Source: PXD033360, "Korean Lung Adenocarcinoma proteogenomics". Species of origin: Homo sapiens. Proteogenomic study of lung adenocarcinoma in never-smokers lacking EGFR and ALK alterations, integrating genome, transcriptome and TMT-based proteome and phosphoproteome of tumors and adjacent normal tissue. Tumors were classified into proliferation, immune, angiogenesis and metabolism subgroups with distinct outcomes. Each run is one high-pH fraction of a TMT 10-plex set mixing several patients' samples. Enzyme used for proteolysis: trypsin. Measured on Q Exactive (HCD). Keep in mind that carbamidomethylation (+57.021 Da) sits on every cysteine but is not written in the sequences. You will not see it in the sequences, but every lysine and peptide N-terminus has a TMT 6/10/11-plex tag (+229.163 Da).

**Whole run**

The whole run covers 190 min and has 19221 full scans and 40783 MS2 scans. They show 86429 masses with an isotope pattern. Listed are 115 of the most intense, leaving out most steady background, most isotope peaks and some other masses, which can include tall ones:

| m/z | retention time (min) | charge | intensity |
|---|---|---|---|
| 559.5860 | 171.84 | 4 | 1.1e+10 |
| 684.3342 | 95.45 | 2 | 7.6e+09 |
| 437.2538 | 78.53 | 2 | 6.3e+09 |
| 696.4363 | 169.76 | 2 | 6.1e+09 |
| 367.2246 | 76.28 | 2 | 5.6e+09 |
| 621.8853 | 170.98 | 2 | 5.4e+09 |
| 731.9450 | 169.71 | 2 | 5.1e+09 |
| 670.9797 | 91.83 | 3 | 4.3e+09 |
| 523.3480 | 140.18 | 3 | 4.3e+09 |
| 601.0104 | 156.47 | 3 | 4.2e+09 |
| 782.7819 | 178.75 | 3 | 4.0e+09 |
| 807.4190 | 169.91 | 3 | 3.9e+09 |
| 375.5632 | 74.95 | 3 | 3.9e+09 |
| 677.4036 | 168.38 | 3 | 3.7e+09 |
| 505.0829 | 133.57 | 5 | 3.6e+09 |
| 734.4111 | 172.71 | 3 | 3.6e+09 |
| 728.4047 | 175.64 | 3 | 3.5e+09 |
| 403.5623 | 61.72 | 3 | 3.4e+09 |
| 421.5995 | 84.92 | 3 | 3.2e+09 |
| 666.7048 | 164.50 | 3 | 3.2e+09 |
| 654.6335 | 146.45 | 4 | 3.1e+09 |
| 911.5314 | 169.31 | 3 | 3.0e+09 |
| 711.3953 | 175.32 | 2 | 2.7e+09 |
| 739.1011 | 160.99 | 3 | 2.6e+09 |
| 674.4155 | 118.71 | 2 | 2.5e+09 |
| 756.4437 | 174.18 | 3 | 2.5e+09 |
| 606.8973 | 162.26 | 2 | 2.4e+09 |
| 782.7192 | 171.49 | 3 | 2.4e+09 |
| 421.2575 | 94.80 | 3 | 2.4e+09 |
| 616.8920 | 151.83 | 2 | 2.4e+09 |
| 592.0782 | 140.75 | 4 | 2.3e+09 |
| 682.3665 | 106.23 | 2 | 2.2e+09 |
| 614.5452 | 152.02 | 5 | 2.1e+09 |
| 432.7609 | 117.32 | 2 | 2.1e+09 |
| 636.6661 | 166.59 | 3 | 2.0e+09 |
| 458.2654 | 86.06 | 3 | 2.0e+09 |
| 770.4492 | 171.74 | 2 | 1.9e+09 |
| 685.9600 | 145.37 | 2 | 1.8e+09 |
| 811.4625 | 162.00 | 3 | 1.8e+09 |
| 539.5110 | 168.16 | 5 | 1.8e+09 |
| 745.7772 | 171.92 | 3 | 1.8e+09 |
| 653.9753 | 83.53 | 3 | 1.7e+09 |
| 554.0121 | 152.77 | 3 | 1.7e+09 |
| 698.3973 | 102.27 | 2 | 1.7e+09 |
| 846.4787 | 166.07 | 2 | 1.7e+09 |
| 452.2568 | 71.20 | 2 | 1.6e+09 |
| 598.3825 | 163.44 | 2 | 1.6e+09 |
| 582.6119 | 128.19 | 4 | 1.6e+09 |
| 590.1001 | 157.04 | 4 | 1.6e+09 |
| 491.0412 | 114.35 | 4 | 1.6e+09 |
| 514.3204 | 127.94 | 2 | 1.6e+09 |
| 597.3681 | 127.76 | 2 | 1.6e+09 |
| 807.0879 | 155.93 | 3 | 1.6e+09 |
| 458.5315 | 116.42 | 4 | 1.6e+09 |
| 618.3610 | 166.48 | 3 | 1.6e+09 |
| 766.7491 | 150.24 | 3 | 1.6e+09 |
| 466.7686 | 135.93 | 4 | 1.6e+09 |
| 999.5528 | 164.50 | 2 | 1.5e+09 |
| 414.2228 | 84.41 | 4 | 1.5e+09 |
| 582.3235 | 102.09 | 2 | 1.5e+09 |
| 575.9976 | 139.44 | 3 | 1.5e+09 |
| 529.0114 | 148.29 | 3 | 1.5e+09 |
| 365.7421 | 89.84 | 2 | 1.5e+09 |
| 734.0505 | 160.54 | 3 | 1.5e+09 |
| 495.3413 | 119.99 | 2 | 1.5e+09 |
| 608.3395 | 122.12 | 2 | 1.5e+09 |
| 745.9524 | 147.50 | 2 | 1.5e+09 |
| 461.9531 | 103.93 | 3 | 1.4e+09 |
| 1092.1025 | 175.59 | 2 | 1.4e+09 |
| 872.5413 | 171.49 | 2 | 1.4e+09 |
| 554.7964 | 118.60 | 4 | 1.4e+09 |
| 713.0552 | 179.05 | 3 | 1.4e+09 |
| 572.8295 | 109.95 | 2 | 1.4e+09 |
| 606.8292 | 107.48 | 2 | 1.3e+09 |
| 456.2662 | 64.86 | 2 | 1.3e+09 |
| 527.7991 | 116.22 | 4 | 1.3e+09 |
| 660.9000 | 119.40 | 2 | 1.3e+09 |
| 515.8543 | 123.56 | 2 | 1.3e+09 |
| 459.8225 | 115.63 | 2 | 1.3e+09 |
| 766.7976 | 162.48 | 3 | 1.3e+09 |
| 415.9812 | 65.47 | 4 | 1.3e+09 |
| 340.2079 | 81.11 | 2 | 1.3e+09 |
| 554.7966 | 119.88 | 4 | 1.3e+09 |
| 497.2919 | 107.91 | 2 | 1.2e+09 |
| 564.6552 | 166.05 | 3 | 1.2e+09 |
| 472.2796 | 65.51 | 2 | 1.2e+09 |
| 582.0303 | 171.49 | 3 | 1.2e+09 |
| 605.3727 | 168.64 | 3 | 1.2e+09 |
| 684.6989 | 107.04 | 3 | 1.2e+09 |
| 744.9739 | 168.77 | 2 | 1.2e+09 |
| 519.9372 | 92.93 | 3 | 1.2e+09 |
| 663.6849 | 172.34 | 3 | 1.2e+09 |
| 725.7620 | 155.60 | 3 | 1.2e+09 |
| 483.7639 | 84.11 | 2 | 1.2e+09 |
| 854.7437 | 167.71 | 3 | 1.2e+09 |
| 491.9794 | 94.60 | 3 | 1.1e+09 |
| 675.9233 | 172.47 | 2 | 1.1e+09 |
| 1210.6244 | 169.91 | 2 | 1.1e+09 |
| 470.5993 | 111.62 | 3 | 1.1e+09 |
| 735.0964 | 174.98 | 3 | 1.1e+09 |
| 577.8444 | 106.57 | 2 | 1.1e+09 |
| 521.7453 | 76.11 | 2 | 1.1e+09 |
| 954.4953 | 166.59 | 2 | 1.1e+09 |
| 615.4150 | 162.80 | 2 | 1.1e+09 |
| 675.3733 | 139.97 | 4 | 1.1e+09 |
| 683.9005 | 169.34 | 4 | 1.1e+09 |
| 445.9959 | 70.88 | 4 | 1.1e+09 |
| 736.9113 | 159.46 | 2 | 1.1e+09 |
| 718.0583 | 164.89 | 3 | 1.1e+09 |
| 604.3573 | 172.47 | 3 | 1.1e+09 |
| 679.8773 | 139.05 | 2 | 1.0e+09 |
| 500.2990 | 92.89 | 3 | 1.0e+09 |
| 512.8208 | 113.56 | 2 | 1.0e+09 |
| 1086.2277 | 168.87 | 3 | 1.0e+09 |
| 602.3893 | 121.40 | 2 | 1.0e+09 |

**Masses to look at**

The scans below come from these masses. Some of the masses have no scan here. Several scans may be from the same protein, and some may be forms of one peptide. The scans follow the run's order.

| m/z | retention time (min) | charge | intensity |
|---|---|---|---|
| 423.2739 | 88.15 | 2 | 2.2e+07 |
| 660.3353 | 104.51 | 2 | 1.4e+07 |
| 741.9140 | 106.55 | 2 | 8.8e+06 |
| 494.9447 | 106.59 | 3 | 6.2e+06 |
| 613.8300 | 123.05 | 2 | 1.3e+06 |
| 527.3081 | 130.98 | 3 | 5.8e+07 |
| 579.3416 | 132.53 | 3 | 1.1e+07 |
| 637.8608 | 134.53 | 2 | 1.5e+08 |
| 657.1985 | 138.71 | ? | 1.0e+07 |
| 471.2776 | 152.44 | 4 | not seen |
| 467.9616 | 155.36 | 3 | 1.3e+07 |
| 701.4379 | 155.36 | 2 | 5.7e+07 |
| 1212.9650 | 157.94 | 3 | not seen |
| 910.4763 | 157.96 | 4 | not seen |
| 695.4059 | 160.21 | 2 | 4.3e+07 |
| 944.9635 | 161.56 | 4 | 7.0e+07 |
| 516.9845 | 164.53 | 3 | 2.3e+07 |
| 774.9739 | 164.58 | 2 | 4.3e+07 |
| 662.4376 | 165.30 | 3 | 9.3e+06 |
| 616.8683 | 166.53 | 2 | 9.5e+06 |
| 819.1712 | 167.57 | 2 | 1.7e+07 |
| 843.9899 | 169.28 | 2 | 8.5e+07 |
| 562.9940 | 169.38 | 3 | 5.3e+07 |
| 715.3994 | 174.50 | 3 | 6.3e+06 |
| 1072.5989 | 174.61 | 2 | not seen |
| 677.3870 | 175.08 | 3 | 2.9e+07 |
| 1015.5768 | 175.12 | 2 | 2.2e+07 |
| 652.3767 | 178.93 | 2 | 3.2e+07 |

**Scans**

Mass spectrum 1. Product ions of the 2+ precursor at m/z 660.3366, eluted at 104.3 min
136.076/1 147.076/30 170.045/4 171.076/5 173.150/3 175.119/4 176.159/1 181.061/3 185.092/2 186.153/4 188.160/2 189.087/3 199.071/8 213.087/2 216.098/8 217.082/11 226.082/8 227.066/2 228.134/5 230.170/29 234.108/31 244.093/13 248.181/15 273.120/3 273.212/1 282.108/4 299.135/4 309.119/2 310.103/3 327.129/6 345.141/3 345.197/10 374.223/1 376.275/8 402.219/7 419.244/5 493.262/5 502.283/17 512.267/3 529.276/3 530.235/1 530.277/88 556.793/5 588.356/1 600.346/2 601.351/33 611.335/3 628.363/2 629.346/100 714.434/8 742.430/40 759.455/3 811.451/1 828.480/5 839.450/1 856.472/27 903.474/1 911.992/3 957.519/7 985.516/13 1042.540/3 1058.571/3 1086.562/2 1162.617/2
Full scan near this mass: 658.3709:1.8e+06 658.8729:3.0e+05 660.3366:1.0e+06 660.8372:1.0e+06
Ranking: {"DGQVINETSQ": "99%"}
Labelled peaks: b4 = 629.35, b3 = 530.28, b5 = 742.43, a4 = 601.35, y2 = 234.11, y1 = 147.08, cleaved tag = 230.17, b6 = 856.47, a3 = 502.28, b7 = 985.52, NE internal = 244.09, y2-NH3 = 217.08, b1 = 345.20, NE-H2O internal = 226.08, a5 = 714.43, y2-H2O = 216.10, a7 = 957.52, b2 = 402.22, NET-H2O internal = 327.13, QV internal = 228.13, TS-H2O internal = 171.08, a6 = 828.48, a8 = 1058.57, b3-H2O = 512.27, TS internal = 189.09, NET internal = 345.14, b4-H2O = 611.34, b8 = 1086.56, b6-NH3 = 839.45, a2 = 374.22

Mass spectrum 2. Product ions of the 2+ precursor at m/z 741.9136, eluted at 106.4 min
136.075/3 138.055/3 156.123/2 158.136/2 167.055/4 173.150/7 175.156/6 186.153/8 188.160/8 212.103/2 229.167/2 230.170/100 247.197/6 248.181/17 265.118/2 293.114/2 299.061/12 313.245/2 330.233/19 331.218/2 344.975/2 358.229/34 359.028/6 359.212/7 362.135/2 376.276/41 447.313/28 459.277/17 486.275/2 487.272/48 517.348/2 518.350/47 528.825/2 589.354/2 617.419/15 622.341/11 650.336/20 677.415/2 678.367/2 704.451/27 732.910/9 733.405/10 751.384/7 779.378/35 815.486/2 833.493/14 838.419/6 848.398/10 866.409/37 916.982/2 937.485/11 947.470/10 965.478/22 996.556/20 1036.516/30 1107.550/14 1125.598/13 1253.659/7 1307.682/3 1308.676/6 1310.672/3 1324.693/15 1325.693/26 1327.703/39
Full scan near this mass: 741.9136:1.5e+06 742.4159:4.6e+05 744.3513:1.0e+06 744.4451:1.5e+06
Ranking: {"QQ[Deamidated]YESVAAK": "90%", "Q[Deamidated]QYESVAAK": "5%"}
Labelled peaks, assuming the first: cleaved tag = 230.17, b2 = 487.27, y3 = 518.35, y1 = 376.28, b5 = 866.41, b4 = 779.38, b1 = 358.23, b7 = 1036.52, y2 = 447.31, y5 = 704.45, b6 = 965.48, y7 = 996.56, b3 = 650.34, a1 = 330.23, a2 = 459.28, y4 = 617.42, y6 = 833.49, b8 = 1107.55, y8 = 1125.60, a6 = 937.49, a3 = 622.34, p-NH3^2 = 733.41, b6-H2O = 947.47, b5-H2O = 848.40, p-H2O^2 = 732.91, a4 = 751.38, a5 = 838.42, immonium Y = 136.08, y6-H2O = 815.49, Q[Deamidated]Y-CO internal = 265.12, Q[Deamidated]Y internal = 293.11

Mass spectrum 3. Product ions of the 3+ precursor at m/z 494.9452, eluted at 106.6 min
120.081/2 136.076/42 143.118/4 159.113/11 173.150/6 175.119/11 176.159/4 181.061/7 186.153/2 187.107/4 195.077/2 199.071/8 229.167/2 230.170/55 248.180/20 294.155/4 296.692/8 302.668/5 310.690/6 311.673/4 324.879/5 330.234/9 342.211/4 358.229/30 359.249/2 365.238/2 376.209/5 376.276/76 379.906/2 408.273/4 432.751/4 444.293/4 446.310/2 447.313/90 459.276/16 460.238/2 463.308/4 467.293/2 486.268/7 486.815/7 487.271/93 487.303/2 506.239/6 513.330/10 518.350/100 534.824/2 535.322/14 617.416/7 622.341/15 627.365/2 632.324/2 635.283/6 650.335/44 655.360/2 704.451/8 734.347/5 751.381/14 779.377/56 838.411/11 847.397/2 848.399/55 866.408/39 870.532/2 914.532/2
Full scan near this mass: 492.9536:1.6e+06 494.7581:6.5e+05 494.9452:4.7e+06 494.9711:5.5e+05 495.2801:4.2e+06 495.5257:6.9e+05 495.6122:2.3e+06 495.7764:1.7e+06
The same neutral mass as scan 2, at another charge and at about the same time. The peaks in common include scan 2's b3, b4, b5, y1, y2, y3, y4 and y5.
Ranking: {"QQ[Deamidated]YESVAAK": "98%"}
Labelled peaks: y3 = 518.35, b2 = 487.27, y2 = 447.31, y1 = 376.28, b4 = 779.38, cleaved tag = 230.17, b5-H2O = 848.40, b3 = 650.34, immonium Y = 136.08, b5 = 866.41, b1 = 358.23, a2 = 459.28, a3 = 622.34, a4 = 751.38, SV-CO internal = 159.11, a5 = 838.41, a1 = 330.23, y5 = 704.45, y4 = 617.42, SV internal = 187.11, y1-NH3 = 359.25, b3-H2O = 632.32

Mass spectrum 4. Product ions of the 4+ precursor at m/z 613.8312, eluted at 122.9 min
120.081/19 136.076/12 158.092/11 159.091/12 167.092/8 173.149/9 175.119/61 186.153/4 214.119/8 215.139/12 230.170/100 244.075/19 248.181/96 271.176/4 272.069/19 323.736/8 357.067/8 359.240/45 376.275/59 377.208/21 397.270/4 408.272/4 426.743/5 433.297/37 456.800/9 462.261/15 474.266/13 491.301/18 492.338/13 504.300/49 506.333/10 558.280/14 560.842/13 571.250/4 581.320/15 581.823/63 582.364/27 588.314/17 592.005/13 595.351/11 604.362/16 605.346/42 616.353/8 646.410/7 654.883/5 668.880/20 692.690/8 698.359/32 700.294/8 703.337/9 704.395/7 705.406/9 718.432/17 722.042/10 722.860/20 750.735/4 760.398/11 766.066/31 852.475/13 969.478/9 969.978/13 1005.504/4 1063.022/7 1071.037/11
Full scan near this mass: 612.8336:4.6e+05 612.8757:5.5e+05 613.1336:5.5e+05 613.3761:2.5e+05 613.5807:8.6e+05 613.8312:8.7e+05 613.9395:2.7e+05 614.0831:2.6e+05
Ranking: {"SKFADLSEAANRN[Deamidated]NDALR at M+1": "75%", "SKFADLSEAANRNN[Deamidated]DALR at M+1": "15%"}
Labelled peaks, assuming the first: cleaved tag = 230.17, y1 = 175.12, b5^2 = 504.30, y3 = 359.24, b15^3 = 698.36, b8^2 = 668.88, y13^2 = 722.86, immonium F = 120.08, y5 = 588.31, b7^2 = 604.36, y10^2 = 558.28, y4 = 474.27, b6^2 = 560.84, b7-H2O^2 = 595.35, y1-NH3 = 158.09, b16^3 = 722.04, y6 = 703.34, b9^2 = 704.40, y2-NH3 = 271.18

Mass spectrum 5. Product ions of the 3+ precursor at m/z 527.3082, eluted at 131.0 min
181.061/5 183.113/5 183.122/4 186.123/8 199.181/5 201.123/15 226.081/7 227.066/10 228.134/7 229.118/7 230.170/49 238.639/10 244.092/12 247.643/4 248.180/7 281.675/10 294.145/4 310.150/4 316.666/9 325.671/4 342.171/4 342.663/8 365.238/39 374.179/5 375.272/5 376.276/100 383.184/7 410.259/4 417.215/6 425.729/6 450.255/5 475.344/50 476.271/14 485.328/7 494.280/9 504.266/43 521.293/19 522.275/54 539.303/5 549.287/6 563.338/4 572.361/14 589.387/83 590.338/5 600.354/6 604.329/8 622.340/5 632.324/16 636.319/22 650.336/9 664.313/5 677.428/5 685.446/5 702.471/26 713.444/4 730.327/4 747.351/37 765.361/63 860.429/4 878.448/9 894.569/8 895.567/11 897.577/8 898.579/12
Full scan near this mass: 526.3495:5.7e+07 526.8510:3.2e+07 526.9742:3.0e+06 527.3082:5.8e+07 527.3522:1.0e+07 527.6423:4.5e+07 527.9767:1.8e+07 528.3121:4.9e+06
Ranking: {"EYQDLLNVK": "99%"}
Labelled peaks: y1 = 376.28, y3 = 589.39, b4 = 765.36, b2 = 522.28, y2 = 475.34, cleaved tag = 230.17, b2-H2O = 504.27, b4-H2O = 747.35, y4 = 702.47, b3-H2O = 632.32, DL-CO internal = 201.12, y3-NH3 = 572.36, QD internal = 244.09, b3 = 650.34, b5 = 878.45, a2 = 494.28, DL internal = 229.12, LN internal = 228.13, a3 = 622.34, y4-NH3 = 685.45, b5-H2O = 860.43

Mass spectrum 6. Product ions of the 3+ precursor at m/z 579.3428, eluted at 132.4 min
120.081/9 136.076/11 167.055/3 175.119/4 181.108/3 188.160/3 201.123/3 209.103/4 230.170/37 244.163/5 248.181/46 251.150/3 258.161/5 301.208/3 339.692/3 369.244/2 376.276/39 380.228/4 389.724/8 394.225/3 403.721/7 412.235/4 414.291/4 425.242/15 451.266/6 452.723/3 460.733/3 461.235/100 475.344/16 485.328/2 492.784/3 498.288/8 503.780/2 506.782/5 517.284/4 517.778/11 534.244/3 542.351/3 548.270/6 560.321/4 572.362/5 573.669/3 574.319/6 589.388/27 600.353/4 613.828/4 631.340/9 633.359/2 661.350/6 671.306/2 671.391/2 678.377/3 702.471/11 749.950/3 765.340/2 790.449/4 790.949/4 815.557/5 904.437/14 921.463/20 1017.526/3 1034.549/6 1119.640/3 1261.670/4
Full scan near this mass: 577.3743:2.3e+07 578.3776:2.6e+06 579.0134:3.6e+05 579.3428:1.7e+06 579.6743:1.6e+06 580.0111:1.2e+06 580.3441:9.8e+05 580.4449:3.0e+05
Against scan 5, the neutral mass is about 156.10 Da heavier. Recurring here: scan 5's y1, y2, y3 and y4. Moved by the same mass: that scan's b2 to 678.38 (b3 here), b4 to 921.46 (b5 here), b5 to 1034.55 (b6 here).
Ranking: {"REYQDLLNVK": "99%"}
Labelled peaks: b5^2 = 461.24, y1 = 376.28, cleaved tag = 230.17, y3 = 589.39, b5 = 921.46, y2 = 475.34, b5-NH3 = 904.44, b6^2 = 517.78, immonium Y = 136.08, y4 = 702.47, b8^2 = 631.34, b2-NH3 = 498.29, b4^2 = 403.72, b3-NH3 = 661.35, b6 = 1034.55, b7^2 = 574.32, y5 = 815.56, y3-NH3 = 572.36, b2^2 = 258.16, b8 = 1261.67, b5-NH3^2 = 452.72, b3^2 = 339.69, b6-NH3 = 1017.53, p-NH3^3 = 573.67, b3 = 678.38

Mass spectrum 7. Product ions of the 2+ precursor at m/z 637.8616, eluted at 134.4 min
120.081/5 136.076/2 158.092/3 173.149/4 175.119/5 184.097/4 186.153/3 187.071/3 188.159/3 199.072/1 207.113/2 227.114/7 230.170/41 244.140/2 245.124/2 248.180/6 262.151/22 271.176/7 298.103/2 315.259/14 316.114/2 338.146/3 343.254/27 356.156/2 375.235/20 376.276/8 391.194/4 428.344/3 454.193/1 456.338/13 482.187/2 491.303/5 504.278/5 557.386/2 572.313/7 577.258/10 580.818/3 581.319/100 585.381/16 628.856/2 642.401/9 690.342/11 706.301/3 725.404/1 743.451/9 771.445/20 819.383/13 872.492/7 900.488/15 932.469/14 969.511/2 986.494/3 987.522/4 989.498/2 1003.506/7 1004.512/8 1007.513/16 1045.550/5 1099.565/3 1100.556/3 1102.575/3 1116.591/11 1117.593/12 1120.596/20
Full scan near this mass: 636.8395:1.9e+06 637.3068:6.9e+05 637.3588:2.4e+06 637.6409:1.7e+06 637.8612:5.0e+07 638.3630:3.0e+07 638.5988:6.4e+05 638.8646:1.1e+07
Ranking: {"LLEGEESRL": "50%", "LLEGEESRI": "50%"}
Labelled peaks, assuming the first: cleaved tag = 230.17, b1 = 343.25, y3 = 375.24, b5 = 771.45, b3 = 585.38, b6 = 900.49, a1 = 315.26, y8 = 932.47, b2 = 456.34, y7 = 819.38, y6 = 690.34, a5 = 743.45, b4 = 642.40, a6 = 872.49, b8^2 = 572.31, y2-NH3 = 271.18, y4 = 504.28, b7 = 987.52, a2 = 428.34, EGE-H2O internal = 298.10, EGE internal = 316.11, p-H2O^2 = 628.86, a3 = 557.39, b7-H2O = 969.51

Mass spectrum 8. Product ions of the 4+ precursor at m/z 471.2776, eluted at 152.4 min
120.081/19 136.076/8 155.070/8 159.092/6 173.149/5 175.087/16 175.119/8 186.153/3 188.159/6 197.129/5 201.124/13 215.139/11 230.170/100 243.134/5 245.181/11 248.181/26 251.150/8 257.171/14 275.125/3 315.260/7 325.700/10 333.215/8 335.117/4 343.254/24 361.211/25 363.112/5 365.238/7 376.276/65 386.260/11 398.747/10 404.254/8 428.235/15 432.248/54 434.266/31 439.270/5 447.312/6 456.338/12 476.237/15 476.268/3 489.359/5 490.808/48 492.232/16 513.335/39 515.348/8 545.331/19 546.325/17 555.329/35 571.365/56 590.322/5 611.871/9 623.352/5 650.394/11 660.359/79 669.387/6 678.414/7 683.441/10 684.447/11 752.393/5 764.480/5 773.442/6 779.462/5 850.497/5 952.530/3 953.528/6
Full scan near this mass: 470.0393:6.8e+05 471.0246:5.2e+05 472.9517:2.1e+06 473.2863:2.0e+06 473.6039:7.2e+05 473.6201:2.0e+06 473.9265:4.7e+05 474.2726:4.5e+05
Ranking: {"MALDIEIATYRK": "99%"}
Labelled peaks: cleaved tag = 230.17, b4 = 660.36, y1 = 376.28, b2 = 432.25, y6^2 = 490.81, y7^2 = 555.33, y5^2 = 434.27, b1 = 361.21, b3 = 545.33, y7-H2O^2 = 546.33, IE-CO internal = 215.14, y4^2 = 398.75, y8^2 = 611.87, a1 = 333.22, y2-NH3 = 515.35, a2 = 404.25, immonium Y = 136.08, y3-NH3 = 678.41, y9^2 = 669.39, b5 = 773.44, y5-NH3 = 850.50, IE internal = 243.13, y4-NH3 = 779.46

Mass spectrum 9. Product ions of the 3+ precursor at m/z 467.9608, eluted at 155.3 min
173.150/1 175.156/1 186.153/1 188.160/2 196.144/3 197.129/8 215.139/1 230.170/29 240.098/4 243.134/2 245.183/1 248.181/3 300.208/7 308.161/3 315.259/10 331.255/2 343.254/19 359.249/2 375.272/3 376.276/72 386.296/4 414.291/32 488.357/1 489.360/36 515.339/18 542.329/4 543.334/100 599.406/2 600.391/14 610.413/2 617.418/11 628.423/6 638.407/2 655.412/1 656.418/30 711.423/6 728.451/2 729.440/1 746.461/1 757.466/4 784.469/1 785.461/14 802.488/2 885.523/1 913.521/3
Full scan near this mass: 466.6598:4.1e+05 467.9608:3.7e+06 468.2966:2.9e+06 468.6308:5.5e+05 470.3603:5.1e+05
Ranking: {"LAELEQLK": "99%"}
Labelled peaks: b3 = 543.33, y1 = 376.28, y2 = 489.36, b2 = 414.29, b4 = 656.42, cleaved tag = 230.17, b1 = 343.25, a3 = 515.34, y3-NH3 = 600.39, b5 = 785.46, y3 = 617.42, a1 = 315.26, a4 = 628.42, a2 = 386.30, a5 = 757.47, b6 = 913.52, y1-NH3 = 359.25, EL internal = 243.13, b4-H2O = 638.41, y3-H2O = 599.41, y4-H2O = 728.45, y4 = 746.46, y4-NH3 = 729.44, EL-CO internal = 215.14, a6 = 885.52, y2^2 = 245.18

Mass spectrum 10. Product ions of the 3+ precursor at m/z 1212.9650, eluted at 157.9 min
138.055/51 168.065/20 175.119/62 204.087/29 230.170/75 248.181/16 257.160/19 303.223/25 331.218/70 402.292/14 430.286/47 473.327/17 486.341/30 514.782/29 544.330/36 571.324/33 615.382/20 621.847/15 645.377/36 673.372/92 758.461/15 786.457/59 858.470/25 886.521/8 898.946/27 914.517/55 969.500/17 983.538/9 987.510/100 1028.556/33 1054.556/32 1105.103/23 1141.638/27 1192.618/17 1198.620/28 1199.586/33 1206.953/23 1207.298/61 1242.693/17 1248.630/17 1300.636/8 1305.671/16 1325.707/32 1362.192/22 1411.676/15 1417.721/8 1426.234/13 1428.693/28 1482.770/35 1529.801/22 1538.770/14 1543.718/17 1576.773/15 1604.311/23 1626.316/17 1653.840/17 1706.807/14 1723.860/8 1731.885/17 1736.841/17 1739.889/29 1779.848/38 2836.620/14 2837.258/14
Ranking: {"TVNELQNLTSAEVIVPRDQTPDENEEVIVR": "99%"}
Labelled peaks: y8 = 987.51, b4 = 673.37, cleaved tag = 230.17, b1 = 331.22, y1 = 175.12, p-NH3^3 = 1207.30, b5 = 786.46, b6 = 914.52, b2 = 430.29, y15-NH3 = 1779.85, a4 = 645.38, b3 = 544.33, y26^2 = 1482.77, y10 = 1199.59, b7 = 1028.56, b22^2 = 1325.71, y18^2 = 1054.56, y4 = 486.34, y12 = 1428.69, b8 = 1141.64, y15^2 = 898.95, a1 = 303.22, y7 = 858.47, y28^2 = 1604.31, b18^2 = 1105.10, p-H2O^3 = 1206.95, y24^2 = 1362.19, b12 = 1529.80, y5 = 615.38, y2-NH3 = 257.16, b29^2 = 1731.89, b9 = 1242.69, y29^2 = 1653.84, y8-H2O = 969.50, y13 = 1543.72, y22^2 = 1248.63, a5 = 758.46, y12-NH3 = 1411.68, a2 = 402.29, y27-NH3^2 = 1538.77, y25^2 = 1426.23, y11 = 1300.64, a6 = 886.52, y25-NH3^2 = 1417.72

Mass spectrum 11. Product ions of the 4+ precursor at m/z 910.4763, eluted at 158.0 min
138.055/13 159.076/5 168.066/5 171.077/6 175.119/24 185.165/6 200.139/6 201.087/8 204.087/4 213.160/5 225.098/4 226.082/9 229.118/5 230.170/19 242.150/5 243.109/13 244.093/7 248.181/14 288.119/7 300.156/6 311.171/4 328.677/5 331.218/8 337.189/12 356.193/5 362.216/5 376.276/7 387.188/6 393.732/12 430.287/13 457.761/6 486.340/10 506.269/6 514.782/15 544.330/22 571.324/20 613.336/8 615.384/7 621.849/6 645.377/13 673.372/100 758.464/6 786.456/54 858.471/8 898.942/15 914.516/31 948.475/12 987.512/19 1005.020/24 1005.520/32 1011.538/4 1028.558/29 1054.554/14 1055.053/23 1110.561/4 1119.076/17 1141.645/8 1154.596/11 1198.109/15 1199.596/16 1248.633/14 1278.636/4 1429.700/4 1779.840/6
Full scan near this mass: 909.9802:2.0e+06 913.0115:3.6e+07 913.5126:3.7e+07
Ranking: {"TVNELQNLTSAEVIVPRDQTPDENEEVIVR at M+2": "99%"}
Labelled peaks: b4 = 673.37, b5 = 786.46, y17^2 13C = 1005.52, b6 = 914.52, b7 = 1028.56, y17^2 = 1005.02, y1 = 175.12, y18^2 13C = 1055.05, b3 = 544.33, y8 = 987.51, cleaved tag = 230.17, y19^2 = 1119.08, y10 = 1199.60, y21^2 = 1198.11, y15^2 = 898.94, y18^2 = 1054.55, y22^2 = 1248.63, b2 = 430.29, a4 = 645.38, QN internal = 243.11, y16^2 = 948.48, y20^2 = 1154.60, y4 = 486.34, NE-H2O internal = 226.08, b8 = 1141.65, b1 = 331.22, y7 = 858.47, AE internal = 201.09, SAE internal = 288.12, NE internal = 244.09, y5 = 615.38, AEV internal = 300.16, VI-CO internal = 185.17, y15-NH3 = 1779.84, SAEV internal = 387.19, a5 = 758.46, VI internal = 213.16, EV internal = 229.12, SA internal = 159.08, LQ internal = 242.15, LQN internal = 356.19, y19-NH3^2 = 1110.56, b7-NH3 = 1011.54

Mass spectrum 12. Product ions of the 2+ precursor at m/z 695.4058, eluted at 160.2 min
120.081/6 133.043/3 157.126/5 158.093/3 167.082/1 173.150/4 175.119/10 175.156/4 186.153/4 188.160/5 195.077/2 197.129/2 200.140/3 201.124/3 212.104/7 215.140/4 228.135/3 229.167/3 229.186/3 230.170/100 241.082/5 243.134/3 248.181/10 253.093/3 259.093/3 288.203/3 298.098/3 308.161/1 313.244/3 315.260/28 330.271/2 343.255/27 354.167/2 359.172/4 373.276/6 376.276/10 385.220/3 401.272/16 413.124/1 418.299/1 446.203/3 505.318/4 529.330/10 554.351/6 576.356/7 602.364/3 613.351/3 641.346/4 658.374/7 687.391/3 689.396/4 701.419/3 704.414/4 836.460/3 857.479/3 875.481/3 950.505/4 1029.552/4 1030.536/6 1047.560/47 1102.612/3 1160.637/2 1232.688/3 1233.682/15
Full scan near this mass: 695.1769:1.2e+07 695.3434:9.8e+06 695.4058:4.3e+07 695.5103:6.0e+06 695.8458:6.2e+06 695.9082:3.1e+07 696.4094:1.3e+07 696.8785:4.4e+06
Ranking: {"LPNFSSLNLR": "99%"}
Labelled peaks: cleaved tag = 230.17, y9 = 1047.56, a1 = 315.26, b1 = 343.26, y1 = 175.12, y9-NH3 = 1030.54, b3 = 554.35, immonium F = 120.08, y6 = 689.40, y8 = 950.51, PNF internal = 359.17, y9-H2O = 1029.55, y2 = 288.20, y3-NH3 = 385.22, b6 = 875.48, y1-NH3 = 158.09, y7 = 836.46, b8 = 1102.61, y5 = 602.36, b6-H2O = 857.48, b4 = 701.42, PNFS internal = 446.20

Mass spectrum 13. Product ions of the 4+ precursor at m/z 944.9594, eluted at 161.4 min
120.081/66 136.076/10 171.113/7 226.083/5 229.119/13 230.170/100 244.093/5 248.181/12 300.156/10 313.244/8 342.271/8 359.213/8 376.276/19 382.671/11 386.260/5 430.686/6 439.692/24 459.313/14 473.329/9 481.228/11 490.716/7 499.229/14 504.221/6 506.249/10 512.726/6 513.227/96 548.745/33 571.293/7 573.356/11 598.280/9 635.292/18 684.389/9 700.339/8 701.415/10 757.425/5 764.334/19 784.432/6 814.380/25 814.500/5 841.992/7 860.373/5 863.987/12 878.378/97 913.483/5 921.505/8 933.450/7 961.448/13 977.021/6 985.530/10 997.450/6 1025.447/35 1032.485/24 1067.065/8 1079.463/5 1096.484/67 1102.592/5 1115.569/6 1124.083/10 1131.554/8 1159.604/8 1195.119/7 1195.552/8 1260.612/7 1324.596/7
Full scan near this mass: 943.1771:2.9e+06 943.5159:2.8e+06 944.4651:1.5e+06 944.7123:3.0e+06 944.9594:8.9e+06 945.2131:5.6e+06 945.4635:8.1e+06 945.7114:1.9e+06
Ranking: {"EM[Oxidation]EENFAVEAANYQDTIGRLQDEIQNM[Oxidation]K": "90%"}
Labelled peaks: cleaved tag = 230.17, b5 = 878.38, b7 = 1096.48, immonium F = 120.08, b6 = 1025.45, b5-CH4SO = 814.38, b7-CH4SO = 1032.49, b4 = 764.33, y1 = 376.28, b3 = 635.29, y2-CH4SO = 459.31, b6-CH4SO = 961.45, y3-CH4SO = 573.36, immonium Y = 136.08, y4-CH4SO = 701.42, b2 = 506.25, AVE internal = 300.16, b8 = 1195.55, b1 = 359.21, b8-CH4SO = 1131.55, b4-CH4SO = 700.34, b9 = 1324.60, b3-CH4SO = 571.29, a6 = 997.45, b7-NH3 = 1079.46, y5-CH4SO = 814.50, b5-H2O = 860.37

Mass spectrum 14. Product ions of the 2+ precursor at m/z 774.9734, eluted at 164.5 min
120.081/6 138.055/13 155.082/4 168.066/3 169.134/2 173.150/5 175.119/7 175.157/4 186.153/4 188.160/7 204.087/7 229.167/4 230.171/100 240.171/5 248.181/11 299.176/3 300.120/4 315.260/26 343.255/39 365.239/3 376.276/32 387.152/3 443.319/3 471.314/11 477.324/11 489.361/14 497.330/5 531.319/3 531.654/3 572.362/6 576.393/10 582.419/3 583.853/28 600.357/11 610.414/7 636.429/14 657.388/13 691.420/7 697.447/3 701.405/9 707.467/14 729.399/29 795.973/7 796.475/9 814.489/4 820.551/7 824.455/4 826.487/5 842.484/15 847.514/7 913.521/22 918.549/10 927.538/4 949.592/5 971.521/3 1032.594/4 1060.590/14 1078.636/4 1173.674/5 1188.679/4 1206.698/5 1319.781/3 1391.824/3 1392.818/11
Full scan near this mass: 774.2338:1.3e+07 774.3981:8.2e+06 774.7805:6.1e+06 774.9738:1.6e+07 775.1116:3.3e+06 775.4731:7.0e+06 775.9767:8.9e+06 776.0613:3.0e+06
Ranking: {"LQEEIAFLK": "99%"}
Labelled peaks: cleaved tag = 230.17, b1 = 343.26, y1 = 376.28, b4 = 729.40, a1 = 315.26, b6 = 913.52, b5 = 842.48, y3 = 636.43, b7 = 1060.59, y4 = 707.47, y2 = 489.36, b2 = 471.31, b3 = 600.36, a4 = 701.41, y5 = 820.55, a3 = 572.36, immonium F = 120.08, b8 = 1173.67, y8 = 1206.70, y6 = 949.59, a5 = 814.49, y7 = 1078.64, a7 = 1032.59, y8-H2O = 1188.68, a2 = 443.32, QEE internal = 387.15

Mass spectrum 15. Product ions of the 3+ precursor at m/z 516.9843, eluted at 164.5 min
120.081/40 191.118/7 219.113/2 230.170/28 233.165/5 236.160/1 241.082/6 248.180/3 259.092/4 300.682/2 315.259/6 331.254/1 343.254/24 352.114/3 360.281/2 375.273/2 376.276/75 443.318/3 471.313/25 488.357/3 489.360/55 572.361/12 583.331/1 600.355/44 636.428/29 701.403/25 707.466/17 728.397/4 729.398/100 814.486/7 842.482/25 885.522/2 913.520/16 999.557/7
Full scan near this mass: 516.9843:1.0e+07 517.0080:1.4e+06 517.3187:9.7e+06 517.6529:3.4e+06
Same neutral mass as scan 14, in a different charge state and at about the same time. Recurring here: scan 14's b3, b4, b5, b6, y1, y2, y3 and y4.
Ranking: {"LQEEIAFLK": "99%"}
Labelled peaks: b4 = 729.40, y1 = 376.28, y2 = 489.36, b3 = 600.36, immonium F = 120.08, y3 = 636.43, cleaved tag = 230.17, b2 = 471.31, a4 = 701.40, b5 = 842.48, b1 = 343.25, y4 = 707.47, b6 = 913.52, a3 = 572.36, a5 = 814.49, AF-CO internal = 191.12, EE-H2O internal = 241.08, a1 = 315.26, EE internal = 259.09, a2 = 443.32, AF internal = 219.11, a6 = 885.52, b3-NH3 = 583.33

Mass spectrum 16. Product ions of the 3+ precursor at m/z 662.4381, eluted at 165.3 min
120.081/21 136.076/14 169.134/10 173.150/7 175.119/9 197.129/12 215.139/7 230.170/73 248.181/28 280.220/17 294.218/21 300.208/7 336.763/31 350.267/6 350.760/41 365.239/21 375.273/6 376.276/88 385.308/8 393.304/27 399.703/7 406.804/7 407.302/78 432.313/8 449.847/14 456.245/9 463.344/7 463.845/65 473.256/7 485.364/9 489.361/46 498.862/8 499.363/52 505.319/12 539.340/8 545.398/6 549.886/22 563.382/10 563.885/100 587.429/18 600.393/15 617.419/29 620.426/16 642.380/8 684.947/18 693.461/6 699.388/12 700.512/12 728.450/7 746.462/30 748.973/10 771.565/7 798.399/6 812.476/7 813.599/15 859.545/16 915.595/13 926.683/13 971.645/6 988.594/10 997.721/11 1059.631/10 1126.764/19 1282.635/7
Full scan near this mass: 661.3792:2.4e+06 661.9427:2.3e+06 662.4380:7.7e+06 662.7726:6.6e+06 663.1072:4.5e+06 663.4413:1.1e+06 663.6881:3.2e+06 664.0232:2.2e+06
Compared with scan 9, the neutral mass is about 583.43 Da heavier. Shared peaks include that scan's y1, y2, y3 and y4. Moved by the same mass: that scan's b1 to 926.68 (b4 here), b2 to 997.72 (b5 here), b3 to 1126.76 (b6 here).
Ranking: {"KILLAELEQLK": "99%"}
Labelled peaks: b6^2 = 563.89, y1 = 376.28, b3^2 = 407.30, cleaved tag = 230.17, b4^2 = 463.85, b5^2 = 499.36, y2 = 489.36, b2^2 = 350.76, y4 = 746.46, y3 = 617.42, b1^2 = 294.22, b6 = 1126.76, b1 = 587.43, b8^2 = 684.95, y5 = 859.55, b7^2 = 620.43, b3 = 813.60, y3-NH3 = 600.39, b4 = 926.68, b2 = 700.51, b5 = 997.72, b9^2 = 748.97, y6 = 988.59, y7 = 1059.63, y4-H2O = 728.45

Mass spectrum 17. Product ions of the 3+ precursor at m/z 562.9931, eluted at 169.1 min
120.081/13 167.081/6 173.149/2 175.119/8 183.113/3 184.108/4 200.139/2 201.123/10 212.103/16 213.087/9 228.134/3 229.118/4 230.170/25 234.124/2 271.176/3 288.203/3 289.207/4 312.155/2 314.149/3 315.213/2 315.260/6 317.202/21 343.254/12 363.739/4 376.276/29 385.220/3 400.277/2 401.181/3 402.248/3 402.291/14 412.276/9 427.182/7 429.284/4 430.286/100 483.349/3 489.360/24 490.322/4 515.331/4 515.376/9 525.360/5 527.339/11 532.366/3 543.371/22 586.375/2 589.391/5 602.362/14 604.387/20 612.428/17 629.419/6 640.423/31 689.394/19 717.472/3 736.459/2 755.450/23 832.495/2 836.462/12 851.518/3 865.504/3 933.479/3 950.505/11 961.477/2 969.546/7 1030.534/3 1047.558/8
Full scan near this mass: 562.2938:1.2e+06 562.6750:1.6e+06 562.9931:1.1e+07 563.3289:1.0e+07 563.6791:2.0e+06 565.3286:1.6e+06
Against scan 12, this peptide measures about 297.16 Da heavier. Recurring here: that scan's y1, y2, y5, y6, y7, y8 and y9. Shifted by that mass: scan 12's b1 to 640.42 (b4 here), b3 to 851.52 (b6 here).
Ranking: {"SLPLPNFSSLNLR": "99%"}
Labelled peaks: b2 = 430.29, b4 = 640.42, cleaved tag = 230.17, b1 = 317.20, y6 = 689.39, a4 = 612.43, PN internal = 212.10, a2 = 402.29, y5 = 602.36, immonium F = 120.08, y7 = 836.46, y8 = 950.51, b3 = 527.34, SL internal = 201.12, b2-H2O = 412.28, y1 = 175.12, y9 = 1047.56, y4 = 515.33, a1 = 289.21, PN-CO internal = 184.11, b6 = 851.52, y3-NH3 = 385.22, y9-NH3 = 1030.53, y8-NH3 = 933.48, LN internal = 228.13, y3 = 402.25, y2 = 288.20, SL-H2O internal = 183.11, y2-NH3 = 271.18, LN-CO internal = 200.14

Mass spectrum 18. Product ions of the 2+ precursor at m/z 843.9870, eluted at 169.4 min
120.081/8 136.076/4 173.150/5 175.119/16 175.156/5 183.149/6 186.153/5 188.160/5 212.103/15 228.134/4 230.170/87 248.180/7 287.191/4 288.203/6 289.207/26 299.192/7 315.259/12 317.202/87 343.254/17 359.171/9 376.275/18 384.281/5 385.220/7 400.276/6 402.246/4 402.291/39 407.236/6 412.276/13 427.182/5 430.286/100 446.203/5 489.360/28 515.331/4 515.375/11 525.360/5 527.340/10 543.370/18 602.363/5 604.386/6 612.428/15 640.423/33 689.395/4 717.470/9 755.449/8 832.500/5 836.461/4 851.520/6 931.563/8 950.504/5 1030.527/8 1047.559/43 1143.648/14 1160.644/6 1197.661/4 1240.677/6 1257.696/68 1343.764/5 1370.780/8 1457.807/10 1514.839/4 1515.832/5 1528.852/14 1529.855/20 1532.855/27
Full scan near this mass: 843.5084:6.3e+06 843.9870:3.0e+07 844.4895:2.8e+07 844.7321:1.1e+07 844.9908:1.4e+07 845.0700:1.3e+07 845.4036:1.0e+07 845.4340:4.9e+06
Same neutral mass as scan 17, at another charge and at about the same time. Recurring here: that scan's y2, y3, y4, y5, y6, y7, y8 and y9.
Ranking: {"SLPLPNFSSLNLR": "99%"}
Labelled peaks: b2 = 430.29, cleaved tag = 230.17, b1 = 317.20, y11 = 1257.70, y9 = 1047.56, a2 = 402.29, b4 = 640.42, a1 = 289.21, y1 = 175.12, PN internal = 212.10, a4 = 612.43, b2-H2O = 412.28, b3 = 527.34, PNF internal = 359.17, immonium F = 120.08, y12 = 1370.78, y9-NH3 = 1030.53, y3-NH3 = 385.22, b6 = 851.52, y10 = 1160.64, y11-NH3 = 1240.68, y2 = 288.20, y8 = 950.50, y5 = 602.36, PNFS internal = 446.20, y4 = 515.33, y7 = 836.46, LN internal = 228.13, y3 = 402.25, y6 = 689.40

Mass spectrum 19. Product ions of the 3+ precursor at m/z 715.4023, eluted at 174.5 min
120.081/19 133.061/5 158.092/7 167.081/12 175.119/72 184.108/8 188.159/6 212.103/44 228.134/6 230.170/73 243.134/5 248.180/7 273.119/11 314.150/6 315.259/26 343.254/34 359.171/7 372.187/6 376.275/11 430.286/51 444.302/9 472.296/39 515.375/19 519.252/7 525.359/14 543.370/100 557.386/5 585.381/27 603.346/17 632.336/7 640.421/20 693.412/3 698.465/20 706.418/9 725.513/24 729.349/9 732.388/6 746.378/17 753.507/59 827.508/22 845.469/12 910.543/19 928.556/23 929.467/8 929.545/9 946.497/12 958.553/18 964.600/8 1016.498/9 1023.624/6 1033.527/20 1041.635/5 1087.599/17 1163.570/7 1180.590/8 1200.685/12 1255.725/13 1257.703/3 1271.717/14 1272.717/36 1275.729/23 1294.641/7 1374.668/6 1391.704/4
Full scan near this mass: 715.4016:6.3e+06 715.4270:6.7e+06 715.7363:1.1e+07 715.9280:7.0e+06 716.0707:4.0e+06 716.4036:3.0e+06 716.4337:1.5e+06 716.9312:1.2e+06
Ranking: {"ISLPLPNFSSLNLRETN": "99%"}
Labelled peaks: b3 = 543.37, cleaved tag = 230.17, b5 = 753.51, b2 = 430.29, PN internal = 212.10, b1 = 343.25, a1 = 315.26, a5 = 725.51, b4 = 640.42, y9 = 1033.53, immonium F = 120.08, a3 = 515.38, y6 = 746.38, b3-H2O = 525.36, y8 = 946.50, y6-NH3 = 729.35, y9-NH3 = 1016.50, PN-CO internal = 184.11, b7 = 964.60, y10 = 1180.59, y8-NH3 = 929.47, y5 = 632.34, y10-NH3 = 1163.57, y11 = 1294.64, PNF internal = 359.17, y4 = 519.25, y12-NH3 = 1374.67, LN internal = 228.13, y1 = 133.06

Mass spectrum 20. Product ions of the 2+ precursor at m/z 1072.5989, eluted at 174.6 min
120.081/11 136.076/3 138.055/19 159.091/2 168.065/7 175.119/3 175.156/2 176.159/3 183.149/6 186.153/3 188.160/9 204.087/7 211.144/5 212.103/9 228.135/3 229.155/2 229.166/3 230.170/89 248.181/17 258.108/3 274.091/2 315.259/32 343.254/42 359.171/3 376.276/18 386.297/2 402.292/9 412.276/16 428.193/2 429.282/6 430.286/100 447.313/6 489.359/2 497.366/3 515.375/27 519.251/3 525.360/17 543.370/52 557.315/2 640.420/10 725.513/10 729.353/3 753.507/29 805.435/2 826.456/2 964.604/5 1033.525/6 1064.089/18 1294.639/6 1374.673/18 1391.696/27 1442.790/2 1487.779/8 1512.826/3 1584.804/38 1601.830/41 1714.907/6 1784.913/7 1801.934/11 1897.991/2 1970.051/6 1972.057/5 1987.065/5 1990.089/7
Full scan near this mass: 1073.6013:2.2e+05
The same neutral mass as scan 19, in a different charge state and at about the same time. The peaks in common include that scan's b2, b3, b4, b5, b7, y4, y9 and y11.
Ranking: {"ISLPLPNFSSLNLRETN": "99%"}
Labelled peaks: b2 = 430.29, cleaved tag = 230.17, b3 = 543.37, b1 = 343.25, y14 = 1601.83, y14-NH3 = 1584.80, a1 = 315.26, b5 = 753.51, a3 = 515.38, y12 = 1391.70, p-NH3^2 = 1064.09, y12-NH3 = 1374.67, b3-H2O = 525.36, b2-H2O = 412.28, immonium F = 120.08, y16 = 1801.93, a5 = 725.51, b4 = 640.42, PN internal = 212.10, a2 = 402.29, y16-NH3 = 1784.91, y9 = 1033.53, LP-CO internal = 183.15, y11 = 1294.64, y15 = 1714.91, LP internal = 211.14, b7 = 964.60, PNF internal = 359.17, LN internal = 228.14, y6-NH3 = 729.35, y4 = 519.25

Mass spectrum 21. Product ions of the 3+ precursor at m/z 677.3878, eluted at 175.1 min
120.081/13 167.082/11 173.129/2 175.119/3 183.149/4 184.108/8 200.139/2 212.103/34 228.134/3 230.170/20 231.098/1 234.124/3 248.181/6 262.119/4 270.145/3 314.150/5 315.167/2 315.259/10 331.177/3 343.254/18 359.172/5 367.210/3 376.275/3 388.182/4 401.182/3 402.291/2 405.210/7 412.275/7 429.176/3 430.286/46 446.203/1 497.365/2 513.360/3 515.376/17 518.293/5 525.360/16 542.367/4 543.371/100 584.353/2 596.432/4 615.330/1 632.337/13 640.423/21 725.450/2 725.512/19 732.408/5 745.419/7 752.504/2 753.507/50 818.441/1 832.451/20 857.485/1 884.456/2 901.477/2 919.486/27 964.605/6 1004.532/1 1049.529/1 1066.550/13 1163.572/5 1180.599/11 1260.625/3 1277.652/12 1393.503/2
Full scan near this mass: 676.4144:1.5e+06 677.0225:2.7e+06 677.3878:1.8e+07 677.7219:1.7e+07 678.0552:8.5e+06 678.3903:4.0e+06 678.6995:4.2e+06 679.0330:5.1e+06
Relative to scan 20, the neutral mass is about 114.04 Da lighter. Recurring here: scan 20's b1, b2, b3, b4, b5 and b7. Shifted by that mass: that scan's y4 to 405.21 (y3 here), y9 to 919.49 (y8 here), y11 to 1180.60 (y10 here), y12 to 1277.65 (y11 here).
Ranking: {"ISLPLPNFSSLNLRET": "99%"}
Labelled peaks: b3 = 543.37, b5 = 753.51, b2 = 430.29, PN internal = 212.10, y8 = 919.49, b4 = 640.42, y7 = 832.45, cleaved tag = 230.17, a5 = 725.51, b1 = 343.25, a3 = 515.38, b3-H2O = 525.36, y9 = 1066.55, immonium F = 120.08, y5 = 632.34, y11 = 1277.65, y10 = 1180.60, a1 = 315.26, PN-CO internal = 184.11, y6 = 745.42, b2-H2O = 412.28, y3 = 405.21, b7 = 964.61, PNF internal = 359.17, y10-NH3 = 1163.57, y4 = 518.29, y3-NH3 = 388.18, NF internal = 262.12, y11-NH3 = 1260.63, LN internal = 228.13, NF-CO internal = 234.12, a2 = 402.29, y8-H2O = 901.48, SLN internal = 315.17, LN-CO internal = 200.14, PNFS internal = 446.20, y2-H2O = 231.10, y9-NH3 = 1049.53

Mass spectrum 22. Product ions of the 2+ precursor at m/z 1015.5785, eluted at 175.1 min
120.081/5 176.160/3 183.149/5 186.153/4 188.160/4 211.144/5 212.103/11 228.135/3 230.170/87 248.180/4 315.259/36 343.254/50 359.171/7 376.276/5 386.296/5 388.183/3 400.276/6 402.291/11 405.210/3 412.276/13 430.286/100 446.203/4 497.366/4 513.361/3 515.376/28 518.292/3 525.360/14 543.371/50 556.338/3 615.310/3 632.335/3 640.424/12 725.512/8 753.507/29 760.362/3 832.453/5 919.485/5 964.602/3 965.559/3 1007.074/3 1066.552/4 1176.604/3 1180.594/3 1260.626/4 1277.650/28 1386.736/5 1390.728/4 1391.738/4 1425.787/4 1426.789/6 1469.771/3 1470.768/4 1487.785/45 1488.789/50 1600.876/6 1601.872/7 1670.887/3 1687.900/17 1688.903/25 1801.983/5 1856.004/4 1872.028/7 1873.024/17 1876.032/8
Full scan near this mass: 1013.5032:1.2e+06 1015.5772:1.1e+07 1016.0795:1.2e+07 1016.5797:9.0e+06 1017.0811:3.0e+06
The same neutral mass as scan 21, at another charge and at about the same time. Shared peaks include scan 21's y3, y4, y5, y7, y8, y9, y10 and y11.
Ranking: {"ISLPLPNFSSLNLRET": "99%"}
Labelled peaks: b2 = 430.29, cleaved tag = 230.17, b1 = 343.25, b3 = 543.37, y13 13C = 1488.79, y13 = 1487.79, a1 = 315.26, b5 = 753.51, y11 = 1277.65, a3 = 515.38, y15 13C = 1688.90, y15 = 1687.90, b3-H2O = 525.36, b2-H2O = 412.28, b4 = 640.42, PN internal = 212.10, a2 = 402.29, a5 = 725.51, y14 13C = 1601.87, PNF internal = 359.17, y14 = 1600.88, LP-CO internal = 183.15, y8 = 919.49, immonium F = 120.08, y7 = 832.45, LP internal = 211.14, y13-NH3 = 1470.77, y12 13C = 1391.74, PNFS internal = 446.20, y12 = 1390.73, y11-NH3 = 1260.63, y9 = 1066.55, y10 = 1180.59, y13-H2O = 1469.77, y4 = 518.29, LN internal = 228.14, b7 = 964.60, y15-NH3 = 1670.89, y3 = 405.21, y5-NH3 = 615.31, y5 = 632.34, p-NH3^2 = 1007.07, y3-NH3 = 388.18

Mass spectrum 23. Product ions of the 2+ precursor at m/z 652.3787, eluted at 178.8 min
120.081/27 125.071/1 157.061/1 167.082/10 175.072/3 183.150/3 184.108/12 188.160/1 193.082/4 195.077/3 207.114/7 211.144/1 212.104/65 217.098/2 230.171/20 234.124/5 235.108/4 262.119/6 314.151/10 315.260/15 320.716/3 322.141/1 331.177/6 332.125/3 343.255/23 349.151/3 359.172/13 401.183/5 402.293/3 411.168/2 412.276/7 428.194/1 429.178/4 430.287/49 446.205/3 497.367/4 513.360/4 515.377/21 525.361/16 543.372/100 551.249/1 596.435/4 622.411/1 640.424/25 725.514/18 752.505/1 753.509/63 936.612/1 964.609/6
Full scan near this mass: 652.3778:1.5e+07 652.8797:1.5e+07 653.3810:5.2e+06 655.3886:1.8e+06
Against scan 21, this peptide measures about 726.40 Da lighter. Recurring here: scan 21's b1, b2, b3, b4, b5 and b7. Moved by the same mass: scan 21's y8 to 193.08 (y2 here), y11 to 551.25 (y5 here).
Ranking: {"ISLPLPNFSS": "99%"}
Labelled peaks: b3 = 543.37, PN internal = 212.10, b5 = 753.51, b2 = 430.29, immonium F = 120.08, b4 = 640.42, b1 = 343.26, a3 = 515.38, cleaved tag = 230.17, a5 = 725.51, b3-H2O = 525.36, a1 = 315.26, PNF internal = 359.17, PN-CO internal = 184.11, FS-CO internal = 207.11, b2-H2O = 412.28, b7 = 964.61, NF internal = 262.12, NF-CO internal = 234.12, FS internal = 235.11, y2 = 193.08, LP-CO internal = 183.15, PNFS internal = 446.21, a2 = 402.29, NFS internal = 349.15, y2-H2O = 175.07, FS-H2O internal = 217.10, LP internal = 211.14, a7 = 936.61, y5 = 551.25, b4-H2O = 622.41, y3-H2O = 322.14

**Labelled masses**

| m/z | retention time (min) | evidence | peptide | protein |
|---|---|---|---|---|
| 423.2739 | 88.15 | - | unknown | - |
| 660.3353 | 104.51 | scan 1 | DGQVINETSQ | VIM |
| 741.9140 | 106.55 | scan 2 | QQ[Deamidated]YESVAAK (site uncertain) | VIM |
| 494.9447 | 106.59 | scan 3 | QQ[Deamidated]YESVAAK | VIM |
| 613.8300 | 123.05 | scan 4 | SKFADLSEAANRN[Deamidated]NDALR at M+1 (uncertain) | VIM |
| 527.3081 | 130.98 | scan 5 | EYQDLLNVK | VIM (or a close relative) |
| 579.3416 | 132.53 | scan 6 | REYQDLLNVK | VIM (or a close relative) |
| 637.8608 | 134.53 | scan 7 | LLEGEESRL (I or L uncertain) | VIM (or a close relative) |
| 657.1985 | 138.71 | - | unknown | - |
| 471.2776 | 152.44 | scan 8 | MALDIEIATYRK | VIM (or a close relative) |
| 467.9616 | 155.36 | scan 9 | LAELEQLK | VIM |
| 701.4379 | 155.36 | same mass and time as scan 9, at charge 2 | LAELEQLK | VIM |
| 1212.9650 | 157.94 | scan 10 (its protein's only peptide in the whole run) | TVNELQNLTSAEVIVPRDQTPDENEEVIVR | IGF2BP2 (rests on one peptide) |
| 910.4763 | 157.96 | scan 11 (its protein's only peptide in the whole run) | TVNELQNLTSAEVIVPRDQTPDENEEVIVR at M+2 | IGF2BP2 (rests on one peptide) |
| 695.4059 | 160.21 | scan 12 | LPNFSSLNLR | VIM |
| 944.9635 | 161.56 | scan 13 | EM[Oxidation]EENFAVEAANYQDTIGRLQDEIQNM[Oxidation]K | VIM |
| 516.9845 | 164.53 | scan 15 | LQEEIAFLK | VIM |
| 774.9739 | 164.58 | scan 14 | LQEEIAFLK | VIM |
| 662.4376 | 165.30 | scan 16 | KILLAELEQLK | VIM |
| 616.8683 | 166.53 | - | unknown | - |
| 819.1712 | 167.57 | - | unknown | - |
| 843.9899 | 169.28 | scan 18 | SLPLPNFSSLNLR | VIM |
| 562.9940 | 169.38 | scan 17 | SLPLPNFSSLNLR | VIM |
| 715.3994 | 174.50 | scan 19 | ISLPLPNFSSLNLRETN | VIM |
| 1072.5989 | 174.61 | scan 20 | ISLPLPNFSSLNLRETN | VIM |
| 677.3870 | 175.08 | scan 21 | ISLPLPNFSSLNLRET | VIM |
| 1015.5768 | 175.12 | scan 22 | ISLPLPNFSSLNLRET | VIM |
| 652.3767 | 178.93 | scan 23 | ISLPLPNFSS | VIM |

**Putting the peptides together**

- Scans 1, 2, 3, 4, 5, 6, 7, 8, 9, 12, 13, 14, 15, 16, 17, 18, 19, 20, 21, 22 and 23: 16 peptides of Vimentin (VIM, P08670). These scans cover residues 129-139, 227-235, 274-282, 293-310, 346-373, 381-427 and 451-460 of its 466 residues. 4 of the peptides could also come from a close relative.